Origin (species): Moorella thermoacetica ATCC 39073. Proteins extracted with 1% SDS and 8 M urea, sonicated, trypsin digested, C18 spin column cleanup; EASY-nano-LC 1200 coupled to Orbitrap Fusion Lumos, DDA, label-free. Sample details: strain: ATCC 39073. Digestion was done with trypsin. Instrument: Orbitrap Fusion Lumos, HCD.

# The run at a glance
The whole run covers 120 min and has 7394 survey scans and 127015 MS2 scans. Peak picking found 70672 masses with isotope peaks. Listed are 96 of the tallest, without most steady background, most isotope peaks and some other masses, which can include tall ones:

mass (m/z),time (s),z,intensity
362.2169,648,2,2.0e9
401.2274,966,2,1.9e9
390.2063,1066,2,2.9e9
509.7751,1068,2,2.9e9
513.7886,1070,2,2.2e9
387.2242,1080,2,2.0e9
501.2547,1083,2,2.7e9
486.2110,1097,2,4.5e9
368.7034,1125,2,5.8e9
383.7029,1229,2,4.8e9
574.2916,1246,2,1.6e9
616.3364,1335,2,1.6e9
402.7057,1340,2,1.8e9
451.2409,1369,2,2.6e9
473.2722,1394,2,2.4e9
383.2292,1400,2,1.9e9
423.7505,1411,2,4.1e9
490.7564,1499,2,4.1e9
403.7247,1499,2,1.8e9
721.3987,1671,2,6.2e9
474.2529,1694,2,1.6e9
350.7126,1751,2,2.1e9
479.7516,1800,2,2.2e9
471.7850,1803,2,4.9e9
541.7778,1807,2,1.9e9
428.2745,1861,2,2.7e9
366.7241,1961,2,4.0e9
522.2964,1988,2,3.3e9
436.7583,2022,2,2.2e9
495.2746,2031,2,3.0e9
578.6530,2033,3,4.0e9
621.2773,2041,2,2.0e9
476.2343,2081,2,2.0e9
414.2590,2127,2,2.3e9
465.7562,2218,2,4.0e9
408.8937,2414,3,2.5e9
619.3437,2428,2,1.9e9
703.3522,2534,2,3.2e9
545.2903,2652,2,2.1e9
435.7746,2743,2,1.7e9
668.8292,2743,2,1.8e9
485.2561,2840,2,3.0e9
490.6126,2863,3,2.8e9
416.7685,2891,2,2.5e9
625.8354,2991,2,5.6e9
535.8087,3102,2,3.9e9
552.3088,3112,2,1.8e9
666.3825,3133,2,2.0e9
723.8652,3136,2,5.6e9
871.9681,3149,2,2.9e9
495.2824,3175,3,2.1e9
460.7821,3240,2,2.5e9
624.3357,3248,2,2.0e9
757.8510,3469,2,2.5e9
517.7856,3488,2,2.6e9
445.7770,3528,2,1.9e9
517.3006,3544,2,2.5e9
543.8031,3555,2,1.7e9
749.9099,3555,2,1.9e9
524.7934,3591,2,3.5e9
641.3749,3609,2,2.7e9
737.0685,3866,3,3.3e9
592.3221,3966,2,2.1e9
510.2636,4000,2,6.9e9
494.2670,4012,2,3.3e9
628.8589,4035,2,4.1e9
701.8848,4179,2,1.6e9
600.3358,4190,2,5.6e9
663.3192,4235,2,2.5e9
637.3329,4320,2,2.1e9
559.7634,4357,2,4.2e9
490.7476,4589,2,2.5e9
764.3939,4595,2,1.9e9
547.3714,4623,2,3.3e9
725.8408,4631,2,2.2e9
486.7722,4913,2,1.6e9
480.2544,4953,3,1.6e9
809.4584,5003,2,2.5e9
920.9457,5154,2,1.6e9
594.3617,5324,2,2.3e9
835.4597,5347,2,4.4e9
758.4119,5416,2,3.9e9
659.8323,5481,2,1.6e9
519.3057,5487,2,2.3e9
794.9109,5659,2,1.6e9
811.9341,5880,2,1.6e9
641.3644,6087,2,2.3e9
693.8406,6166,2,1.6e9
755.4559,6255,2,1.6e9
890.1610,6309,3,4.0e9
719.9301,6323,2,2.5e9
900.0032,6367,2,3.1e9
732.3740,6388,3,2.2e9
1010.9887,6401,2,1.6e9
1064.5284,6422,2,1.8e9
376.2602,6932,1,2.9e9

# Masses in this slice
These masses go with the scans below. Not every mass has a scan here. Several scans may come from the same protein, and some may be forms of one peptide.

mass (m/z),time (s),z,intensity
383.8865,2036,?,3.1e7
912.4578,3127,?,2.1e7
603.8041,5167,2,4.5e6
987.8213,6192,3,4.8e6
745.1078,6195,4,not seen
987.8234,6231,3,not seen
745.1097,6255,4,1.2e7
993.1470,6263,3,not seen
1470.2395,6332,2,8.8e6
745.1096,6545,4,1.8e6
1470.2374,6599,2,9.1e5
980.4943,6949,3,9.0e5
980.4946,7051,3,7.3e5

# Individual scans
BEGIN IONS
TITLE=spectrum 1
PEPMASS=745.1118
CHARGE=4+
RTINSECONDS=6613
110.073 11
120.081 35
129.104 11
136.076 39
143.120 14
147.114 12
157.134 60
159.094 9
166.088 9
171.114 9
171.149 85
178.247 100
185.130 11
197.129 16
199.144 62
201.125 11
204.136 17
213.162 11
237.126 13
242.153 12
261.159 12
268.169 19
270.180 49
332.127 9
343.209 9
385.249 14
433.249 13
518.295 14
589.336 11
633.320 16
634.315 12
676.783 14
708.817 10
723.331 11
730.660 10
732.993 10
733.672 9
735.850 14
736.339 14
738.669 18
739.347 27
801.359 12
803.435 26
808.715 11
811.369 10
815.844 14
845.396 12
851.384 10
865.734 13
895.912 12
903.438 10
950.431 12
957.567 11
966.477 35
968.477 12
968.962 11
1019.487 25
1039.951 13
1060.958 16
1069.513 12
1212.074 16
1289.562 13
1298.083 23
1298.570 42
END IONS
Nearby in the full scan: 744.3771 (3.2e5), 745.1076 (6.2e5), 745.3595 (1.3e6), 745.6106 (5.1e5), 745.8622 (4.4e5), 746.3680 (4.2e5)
Ranked matches:
* VVAIGDGGGDVTFTVQENTLYGLDNTVGK and a potassium ion in place of a proton (+37.956 Da), position not fixed by the fragments, tentative, 40%
* other, tentative, 60%
Fragment assignments:
mz,ion
120.08,imm F
129.10,y1-H2O+
136.08,imm Y
147.11,y1+
171.15,a2+
199.14,b2+
204.14,y2+
242.15,internal AIG
270.18,b3+
518.30,y5+
633.32,y6+
803.44,y8+
966.48,y9+
968.96,y17++
1019.49,y18++
1212.07,y23++
1289.56,y25-NH3++
1298.08,y25++

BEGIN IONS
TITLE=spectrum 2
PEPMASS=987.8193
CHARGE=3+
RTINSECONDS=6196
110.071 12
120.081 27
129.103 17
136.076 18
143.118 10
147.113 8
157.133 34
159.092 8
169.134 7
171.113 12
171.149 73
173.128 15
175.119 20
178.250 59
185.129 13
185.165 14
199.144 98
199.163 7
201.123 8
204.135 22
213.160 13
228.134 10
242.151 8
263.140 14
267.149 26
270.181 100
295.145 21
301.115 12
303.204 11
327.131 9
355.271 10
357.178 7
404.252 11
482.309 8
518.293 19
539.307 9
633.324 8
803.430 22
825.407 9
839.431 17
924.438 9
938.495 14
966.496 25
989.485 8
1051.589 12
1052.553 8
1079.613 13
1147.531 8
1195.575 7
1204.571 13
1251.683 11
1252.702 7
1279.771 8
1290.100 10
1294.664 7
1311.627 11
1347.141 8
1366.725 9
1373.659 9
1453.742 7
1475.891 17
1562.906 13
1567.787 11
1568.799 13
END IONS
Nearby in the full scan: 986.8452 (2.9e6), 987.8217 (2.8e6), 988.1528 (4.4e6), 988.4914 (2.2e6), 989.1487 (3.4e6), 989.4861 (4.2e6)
Ranked matches:
* VVAIGDGGGDVTFTVQENTLYGLDNTVGK and a sodium ion in place of a proton (+21.982 Da), position not fixed by the fragments, tentative, 40%
* other, tentative, 60%
Fragment assignments:
mz,ion
120.08,imm F
129.10,y1-H2O+
136.08,imm Y
143.12,internal VA-CO
147.11,y1+
157.13,internal AI-CO
171.11,internal VA
171.15,a2+
173.13,internal VT-CO
185.13,internal AI
199.14,b2+
201.12,internal VT
204.14,y2+
228.13,internal VQ
242.15,internal AIG
270.18,b3+
303.20,y3+
357.18,internal VQE
404.25,y4+
518.29,y5+
633.32,y6+
803.43,y8+
966.50,y9+
1290.10,y25++
1294.66,y12+
1311.63,b14+
1373.66,y27-NH3++

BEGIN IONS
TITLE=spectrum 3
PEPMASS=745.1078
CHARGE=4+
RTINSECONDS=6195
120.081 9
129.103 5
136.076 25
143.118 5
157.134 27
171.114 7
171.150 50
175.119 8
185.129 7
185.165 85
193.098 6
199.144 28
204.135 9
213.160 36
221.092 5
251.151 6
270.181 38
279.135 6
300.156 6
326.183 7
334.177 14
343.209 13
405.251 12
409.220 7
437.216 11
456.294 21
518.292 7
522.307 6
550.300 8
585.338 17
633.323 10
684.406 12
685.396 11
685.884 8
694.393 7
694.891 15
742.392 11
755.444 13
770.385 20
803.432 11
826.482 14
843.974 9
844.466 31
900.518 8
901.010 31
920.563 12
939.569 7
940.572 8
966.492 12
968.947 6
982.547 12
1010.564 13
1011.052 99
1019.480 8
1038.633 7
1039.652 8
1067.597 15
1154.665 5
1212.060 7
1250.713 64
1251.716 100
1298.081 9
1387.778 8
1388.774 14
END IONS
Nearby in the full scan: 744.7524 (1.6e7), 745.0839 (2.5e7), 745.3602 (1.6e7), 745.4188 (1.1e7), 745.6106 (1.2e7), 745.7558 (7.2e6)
Ranked matches:
* VVAIGDGGGDVTFTVQENTLYGLDNTVGK plus a calcium ion in place of two protons (+37.947 Da), site not determined, tentative, 40%
* other, tentative, 60%
Fragment assignments:
mz,ion
120.08,imm F
129.10,y1-H2O+
136.08,imm Y
171.15,a2+
199.14,b2+
204.14,y2+
270.18,b3+
334.18,internal LYG
518.29,y5+
633.32,y6+
803.43,y8+
966.49,y9+
968.95,y17++
1019.48,y18++
1212.06,y23++
1298.08,y25++

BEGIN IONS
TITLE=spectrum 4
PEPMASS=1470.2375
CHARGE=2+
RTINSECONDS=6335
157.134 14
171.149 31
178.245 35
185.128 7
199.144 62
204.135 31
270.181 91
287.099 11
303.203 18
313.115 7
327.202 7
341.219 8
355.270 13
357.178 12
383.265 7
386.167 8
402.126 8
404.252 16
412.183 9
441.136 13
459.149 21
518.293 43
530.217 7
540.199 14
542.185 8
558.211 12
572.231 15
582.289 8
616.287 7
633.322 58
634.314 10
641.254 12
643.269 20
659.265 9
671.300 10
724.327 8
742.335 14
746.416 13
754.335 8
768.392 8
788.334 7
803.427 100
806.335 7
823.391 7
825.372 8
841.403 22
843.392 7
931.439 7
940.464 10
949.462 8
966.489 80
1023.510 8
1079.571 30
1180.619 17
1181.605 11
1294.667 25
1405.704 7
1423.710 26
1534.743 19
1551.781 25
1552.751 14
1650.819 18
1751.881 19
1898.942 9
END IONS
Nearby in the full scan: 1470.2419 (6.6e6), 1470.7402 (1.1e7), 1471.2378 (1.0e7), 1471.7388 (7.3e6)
Ranked matches:
* VVAIGDGGGDVTFTVQENTLYGLDNTVGK, confident, 99%
Fragment assignments:
mz,ion
157.13,internal AI-CO
171.15,a2+
185.13,internal AI
199.14,b2+
204.14,y2+
270.18,b3+
287.10,internal GDGG
303.20,y3+
341.22,internal VAIG
355.27,a4+
357.18,internal VQE
383.27,b4+
404.25,y4+
518.29,y5+
616.29,y6-NH3+
633.32,y6+
746.42,y7+
803.43,y8+
823.39,b10-H2O+
841.40,b10+
940.46,b11+
949.46,y9-NH3+
966.49,y9+
1023.51,b12-H2O+
1079.57,y10+
1180.62,y11+
1294.67,y12+
1405.70,y13-H2O+
1423.71,y13+
1534.74,y14-NH3+
1551.78,y14+
1650.82,y15+
1751.88,y16+
1898.94,y17+

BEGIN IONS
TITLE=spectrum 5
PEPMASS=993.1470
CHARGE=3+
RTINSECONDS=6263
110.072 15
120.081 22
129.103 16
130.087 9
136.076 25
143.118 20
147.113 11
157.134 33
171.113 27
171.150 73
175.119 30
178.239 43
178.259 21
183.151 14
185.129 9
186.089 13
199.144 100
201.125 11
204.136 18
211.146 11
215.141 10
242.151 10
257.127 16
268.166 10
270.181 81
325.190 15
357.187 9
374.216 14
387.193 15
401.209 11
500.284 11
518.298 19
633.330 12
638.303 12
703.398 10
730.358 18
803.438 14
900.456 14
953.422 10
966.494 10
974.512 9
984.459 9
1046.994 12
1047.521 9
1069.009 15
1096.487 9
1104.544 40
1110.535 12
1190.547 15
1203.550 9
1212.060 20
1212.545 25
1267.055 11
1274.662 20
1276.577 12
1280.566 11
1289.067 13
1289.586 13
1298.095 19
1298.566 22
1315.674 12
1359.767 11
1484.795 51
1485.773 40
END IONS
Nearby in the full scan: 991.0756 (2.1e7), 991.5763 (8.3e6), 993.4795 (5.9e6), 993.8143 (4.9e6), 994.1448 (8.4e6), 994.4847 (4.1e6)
Ranked matches:
* VVAIGDGGGDVTFTVQENTLYGLDNTVGK, carrying a potassium ion in place of a proton (+37.956 Da) at an undetermined site, tentative, 40%
* other, tentative, 60%
Fragment assignments:
mz,ion
120.08,imm F
129.10,y1-H2O+
130.09,y1-NH3+
136.08,imm Y
147.11,y1+
171.15,a2+
199.14,b2+
204.14,y2+
242.15,internal AIG
270.18,b3+
500.28,y5-H2O+
518.30,y5+
633.33,y6+
803.44,y8+
966.49,y9+
1069.01,y19++
1203.55,y23-NH3++
1212.06,y23++
1289.07,y25-H2O++
1289.59,y25-NH3++
1298.10,y25++

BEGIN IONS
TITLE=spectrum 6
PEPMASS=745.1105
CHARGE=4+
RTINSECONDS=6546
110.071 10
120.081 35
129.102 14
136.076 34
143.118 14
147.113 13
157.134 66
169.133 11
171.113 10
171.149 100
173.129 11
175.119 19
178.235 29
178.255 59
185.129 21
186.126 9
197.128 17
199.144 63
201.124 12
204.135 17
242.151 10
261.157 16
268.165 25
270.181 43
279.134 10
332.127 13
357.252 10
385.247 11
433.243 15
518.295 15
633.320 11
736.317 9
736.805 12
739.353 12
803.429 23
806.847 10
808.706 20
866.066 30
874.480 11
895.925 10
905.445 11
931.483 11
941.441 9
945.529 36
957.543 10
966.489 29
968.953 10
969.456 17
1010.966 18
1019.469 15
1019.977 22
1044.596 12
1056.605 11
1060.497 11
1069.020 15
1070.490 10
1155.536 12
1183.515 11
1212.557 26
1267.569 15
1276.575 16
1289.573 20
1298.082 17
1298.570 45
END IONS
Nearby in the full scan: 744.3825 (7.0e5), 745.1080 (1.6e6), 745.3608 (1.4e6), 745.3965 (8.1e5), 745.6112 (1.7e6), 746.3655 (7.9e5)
Ranked matches:
* VVAIGDGGGDVTFTVQENTLYGLDNTVGK with a potassium ion in place of a proton (+37.956 Da) (unlocalised), tentative, 40%
* other, tentative, 60%
Fragment assignments:
mz,ion
120.08,imm F
129.10,y1-H2O+
136.08,imm Y
147.11,y1+
171.15,a2+
186.13,y2-H2O+
199.14,b2+
204.14,y2+
242.15,internal AIG
270.18,b3+
518.30,y5+
633.32,y6+
803.43,y8+
966.49,y9+
968.95,y17++
969.46,y17++ isotope
1010.97,y18-NH3++
1019.47,y18++
1019.98,y18++ isotope
1060.50,y19-NH3++
1069.02,y19++
1289.57,y25-NH3++
1298.08,y25++

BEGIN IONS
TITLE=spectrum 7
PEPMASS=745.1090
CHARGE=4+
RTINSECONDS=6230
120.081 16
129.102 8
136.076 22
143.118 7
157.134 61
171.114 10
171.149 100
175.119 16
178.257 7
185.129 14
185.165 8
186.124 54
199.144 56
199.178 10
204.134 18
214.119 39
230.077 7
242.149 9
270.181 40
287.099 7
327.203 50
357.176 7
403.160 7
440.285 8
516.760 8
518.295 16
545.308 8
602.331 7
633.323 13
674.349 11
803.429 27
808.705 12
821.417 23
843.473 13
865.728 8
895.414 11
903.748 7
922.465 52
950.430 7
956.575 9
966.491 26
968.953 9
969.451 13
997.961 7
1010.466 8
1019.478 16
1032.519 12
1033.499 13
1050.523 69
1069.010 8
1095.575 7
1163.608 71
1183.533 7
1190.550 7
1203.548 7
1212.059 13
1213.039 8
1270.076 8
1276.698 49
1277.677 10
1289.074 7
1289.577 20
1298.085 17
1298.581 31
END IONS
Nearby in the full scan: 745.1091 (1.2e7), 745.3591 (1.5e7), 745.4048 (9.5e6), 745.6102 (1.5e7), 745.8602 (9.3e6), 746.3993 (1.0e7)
Compared with scan 4, this peptide measures about 37.95 Da heavier. Shared peaks include that scan's b2+, b3+, y2+, y5+, y6+, y8+ and y9+.
Ranked matches:
* VVAIGDGGGDVTFTVQENTLYGLDNTVGK and a calcium ion in place of two protons (+37.947 Da), position not fixed by the fragments, fairly confident, 90%
Fragment assignments:
mz,ion
120.08,imm F
129.10,y1-H2O+
136.08,imm Y
143.12,internal VA-CO
157.13,internal AI-CO
171.11,internal VA
171.15,a2+
185.13,internal AI
186.12,y2-H2O+
199.14,b2+
204.13,y2+
230.08,internal DN
242.15,internal AIG
270.18,b3+
287.10,internal GDGG
357.18,internal AIGD
440.29,b5+
518.30,y5+
633.32,y6+
803.43,y8+
895.41,y16++
922.47,b11-H2O+
966.49,y9+
968.95,y17++
969.45,y17++ isotope
1010.47,y18-H2O++
1019.48,y18++
1069.01,y19++
1163.61,y11-NH3+
1183.53,y22++
1203.55,y23-NH3++
1212.06,y23++
1289.07,y25-H2O++
1289.58,y25-NH3++
1298.09,y25++
1298.58,y25++ isotope

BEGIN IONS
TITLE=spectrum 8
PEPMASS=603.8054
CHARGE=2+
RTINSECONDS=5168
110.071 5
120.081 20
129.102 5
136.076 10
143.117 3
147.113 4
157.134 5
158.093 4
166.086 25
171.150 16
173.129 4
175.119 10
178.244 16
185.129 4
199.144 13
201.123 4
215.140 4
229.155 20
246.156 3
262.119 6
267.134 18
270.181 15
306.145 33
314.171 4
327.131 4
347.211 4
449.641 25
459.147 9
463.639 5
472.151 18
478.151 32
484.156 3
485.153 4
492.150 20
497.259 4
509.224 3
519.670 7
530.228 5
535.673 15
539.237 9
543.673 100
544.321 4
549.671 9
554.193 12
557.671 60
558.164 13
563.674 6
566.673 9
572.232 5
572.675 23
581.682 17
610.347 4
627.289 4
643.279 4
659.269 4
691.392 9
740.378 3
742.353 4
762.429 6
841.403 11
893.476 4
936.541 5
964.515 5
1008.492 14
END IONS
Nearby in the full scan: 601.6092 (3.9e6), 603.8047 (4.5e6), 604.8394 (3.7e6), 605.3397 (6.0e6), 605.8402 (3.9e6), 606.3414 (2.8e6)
Against scan 4, this peptide measures about 1732.86 Da lighter. The peaks in common include scan 4's b2+, b3+ and b10+.
Ranked matches:
* VVAIGDGGGDVTF, leaning, 75%
* other, doubtful, 25%
Fragment assignments:
mz,ion
120.08,imm F
166.09,y1+
171.15,a2+
199.14,b2+
267.13,y2+
270.18,b3+
841.40,b10+

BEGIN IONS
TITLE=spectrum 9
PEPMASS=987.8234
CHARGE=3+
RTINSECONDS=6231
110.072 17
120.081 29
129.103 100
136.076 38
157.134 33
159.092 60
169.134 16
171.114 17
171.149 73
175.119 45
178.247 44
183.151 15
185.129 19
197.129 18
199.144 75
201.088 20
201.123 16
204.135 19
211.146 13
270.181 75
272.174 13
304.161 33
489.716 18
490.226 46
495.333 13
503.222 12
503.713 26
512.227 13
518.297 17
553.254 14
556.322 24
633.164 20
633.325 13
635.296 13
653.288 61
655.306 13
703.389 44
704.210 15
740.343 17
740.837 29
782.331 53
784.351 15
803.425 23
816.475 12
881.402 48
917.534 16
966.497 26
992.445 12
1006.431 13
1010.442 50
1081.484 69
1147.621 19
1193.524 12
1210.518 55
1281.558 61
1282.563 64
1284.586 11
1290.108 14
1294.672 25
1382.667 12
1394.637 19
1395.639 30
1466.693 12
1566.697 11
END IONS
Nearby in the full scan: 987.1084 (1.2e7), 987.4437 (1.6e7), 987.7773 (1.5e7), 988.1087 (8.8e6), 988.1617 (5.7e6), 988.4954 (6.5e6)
Ranked matches:
* VVAIGDGGGDVTFTVQENTLYGLDNTVGK + a sodium ion in place of a proton (+21.982 Da) (site open), tentative, 40%
* other, tentative, 60%
Fragment assignments:
mz,ion
120.08,imm F
129.10,y1-H2O+
136.08,imm Y
171.15,a2+
199.14,b2+
204.14,y2+
270.18,b3+
518.30,y5+
633.33,y6+
803.43,y8+
966.50,y9+
1290.11,y25++
1294.67,y12+

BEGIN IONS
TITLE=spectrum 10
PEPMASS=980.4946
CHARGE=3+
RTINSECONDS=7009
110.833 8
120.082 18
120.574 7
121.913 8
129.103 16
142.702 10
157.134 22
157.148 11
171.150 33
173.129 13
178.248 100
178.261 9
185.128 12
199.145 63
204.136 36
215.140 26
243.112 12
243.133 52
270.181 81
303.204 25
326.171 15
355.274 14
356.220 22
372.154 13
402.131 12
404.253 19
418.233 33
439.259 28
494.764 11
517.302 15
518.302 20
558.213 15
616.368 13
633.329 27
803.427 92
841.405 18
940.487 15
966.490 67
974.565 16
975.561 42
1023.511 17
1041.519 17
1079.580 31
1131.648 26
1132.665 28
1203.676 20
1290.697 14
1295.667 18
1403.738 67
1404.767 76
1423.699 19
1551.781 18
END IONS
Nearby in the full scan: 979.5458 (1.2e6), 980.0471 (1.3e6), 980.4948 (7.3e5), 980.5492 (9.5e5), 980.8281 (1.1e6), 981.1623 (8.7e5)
The same neutral mass as scan 4, at another charge, but 11 min later. Shared peaks include scan 4's y4+, y5+, y6+, y8+, y9+, y10+, y13+ and y14+.
Ranked matches:
* VVAIGDGGGDVTFTVQENTLYGLDNTVGK, confident, 99%
Fragment assignments:
mz,ion
120.08,imm F
129.10,y1-H2O+
157.13,internal AI-CO
171.15,a2+
185.13,internal AI
199.15,b2+
204.14,y2+
215.14,internal TL
270.18,b3+
303.20,y3+
372.15,internal QEN
404.25,y4+
518.30,y5+
633.33,y6+
803.43,y8+
841.41,b10+
940.49,b11+
966.49,y9+
1023.51,b12-H2O+
1041.52,b12+
1079.58,y10+
1423.70,y13+
1551.78,y14+
Probably mixed in: IELTVGGSAGVTGTVVVAEAK/2 at m/z 979.55, with b2+ 243.13, b3+ 356.22, y4+ 418.23, y5+ 517.30, y6+ 616.37

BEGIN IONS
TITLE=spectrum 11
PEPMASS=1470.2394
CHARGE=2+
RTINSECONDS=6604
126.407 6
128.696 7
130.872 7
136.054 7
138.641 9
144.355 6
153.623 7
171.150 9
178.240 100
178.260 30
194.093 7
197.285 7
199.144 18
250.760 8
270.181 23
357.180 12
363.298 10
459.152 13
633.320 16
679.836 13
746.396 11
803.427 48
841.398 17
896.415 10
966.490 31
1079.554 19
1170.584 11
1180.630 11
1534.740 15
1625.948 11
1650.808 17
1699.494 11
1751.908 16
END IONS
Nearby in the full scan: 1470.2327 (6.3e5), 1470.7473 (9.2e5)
The same neutral mass as scan 10, at another charge, but 7 min earlier. The peaks in common include scan 10's b2+, b3+, b10+, y6+, y8+ and y9+.
Ranked matches:
* VVAIGDGGGDVTFTVQENTLYGLDNTVGK, fairly confident, 90%
Fragment assignments:
mz,ion
171.15,a2+
199.14,b2+
270.18,b3+
357.18,internal VQE
633.32,y6+
746.40,y7+
803.43,y8+
841.40,b10+
966.49,y9+
1079.55,y10+
1170.58,b13-H2O+
1180.63,y11+
1534.74,y14-NH3+
1650.81,y15+
1751.91,y16+

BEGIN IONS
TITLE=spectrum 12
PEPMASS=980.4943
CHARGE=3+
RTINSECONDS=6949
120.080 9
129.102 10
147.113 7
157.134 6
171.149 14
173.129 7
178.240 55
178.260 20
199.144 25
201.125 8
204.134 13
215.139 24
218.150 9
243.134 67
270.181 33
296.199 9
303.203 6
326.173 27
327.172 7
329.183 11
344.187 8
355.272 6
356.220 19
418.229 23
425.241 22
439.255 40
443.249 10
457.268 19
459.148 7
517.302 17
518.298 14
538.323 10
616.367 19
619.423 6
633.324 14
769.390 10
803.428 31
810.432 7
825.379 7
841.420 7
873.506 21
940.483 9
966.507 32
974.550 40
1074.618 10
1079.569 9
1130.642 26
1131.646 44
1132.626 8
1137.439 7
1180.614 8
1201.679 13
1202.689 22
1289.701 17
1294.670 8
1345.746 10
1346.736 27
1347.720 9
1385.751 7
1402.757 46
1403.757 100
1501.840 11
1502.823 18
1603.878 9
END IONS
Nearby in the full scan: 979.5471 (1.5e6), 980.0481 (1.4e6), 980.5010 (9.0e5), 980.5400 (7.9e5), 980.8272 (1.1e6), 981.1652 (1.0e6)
The same neutral mass as scan 4, at another charge, but 10 min later. Recurring here: that scan's y3+, y5+, y6+, y8+, y9+, y10+, y11+ and y12+.
Ranked matches:
* VVAIGDGGGDVTFTVQENTLYGLDNTVGK, confident, 99%
Fragment assignments:
mz,ion
120.08,imm F
129.10,y1-H2O+
147.11,y1+
171.15,a2+
199.14,b2+
204.13,y2+
270.18,b3+
303.20,y3+
329.18,internal TVQ
518.30,y5+
633.32,y6+
803.43,y8+
841.42,b10+
940.48,b11+
966.51,y9+
1079.57,y10+
1180.61,y11+
1294.67,y12+
Probably mixed in: IELTVGGSAGVTGTVVVAEAK/2 at m/z 979.55, with y2+ 218.15, b2+ 243.13, b3+ 356.22, y4+ 418.23, b4+ 457.27, y5+ 517.30, y6+ 616.37, y9+ 873.51, y10+ 974.55, y12+ 1130.64, y13+ 1201.68, y16+ 1402.76

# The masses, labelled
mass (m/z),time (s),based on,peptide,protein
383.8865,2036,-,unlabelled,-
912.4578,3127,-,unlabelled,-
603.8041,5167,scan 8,VVAIGDGGGDVTF (uncertain),"Copper amine oxidase-like protein (Q2RG10), if the peptide is right"
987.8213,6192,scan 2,VVAIGDGGGDVTFTVQENTLYGLDNTVGK with a sodium ion in place of a proton (+21.982 Da); the site is not settled (only a guess),"Copper amine oxidase-like protein (Q2RG10), if the peptide is right"
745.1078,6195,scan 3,VVAIGDGGGDVTFTVQENTLYGLDNTVGK with a calcium ion in place of two protons (+37.947 Da); the site is not settled (only a guess),"Copper amine oxidase-like protein (Q2RG10), if the peptide is right"
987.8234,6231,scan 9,"VVAIGDGGGDVTFTVQENTLYGLDNTVGK and a sodium ion in place of a proton (+21.982 Da), position not fixed by the fragments (only a guess)","Copper amine oxidase-like protein (Q2RG10), if the peptide is right"
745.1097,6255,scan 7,"VVAIGDGGGDVTFTVQENTLYGLDNTVGK plus a calcium ion in place of two protons (+37.947 Da), site not determined",Copper amine oxidase-like protein (Q2RG10)
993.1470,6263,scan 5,VVAIGDGGGDVTFTVQENTLYGLDNTVGK with a potassium ion in place of a proton (+37.956 Da) (unlocalised) (only a guess),"Copper amine oxidase-like protein (Q2RG10), if the peptide is right"
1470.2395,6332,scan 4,VVAIGDGGGDVTFTVQENTLYGLDNTVGK,Copper amine oxidase-like protein (Q2RG10)
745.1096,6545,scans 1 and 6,"VVAIGDGGGDVTFTVQENTLYGLDNTVGK, carrying a potassium ion in place of a proton (+37.956 Da) at an undetermined site (only a guess)","Copper amine oxidase-like protein (Q2RG10), if the peptide is right"
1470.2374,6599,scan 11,VVAIGDGGGDVTFTVQENTLYGLDNTVGK,Copper amine oxidase-like protein (Q2RG10)
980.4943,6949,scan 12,VVAIGDGGGDVTFTVQENTLYGLDNTVGK,Copper amine oxidase-like protein (Q2RG10)
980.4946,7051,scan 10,VVAIGDGGGDVTFTVQENTLYGLDNTVGK,Copper amine oxidase-like protein (Q2RG10)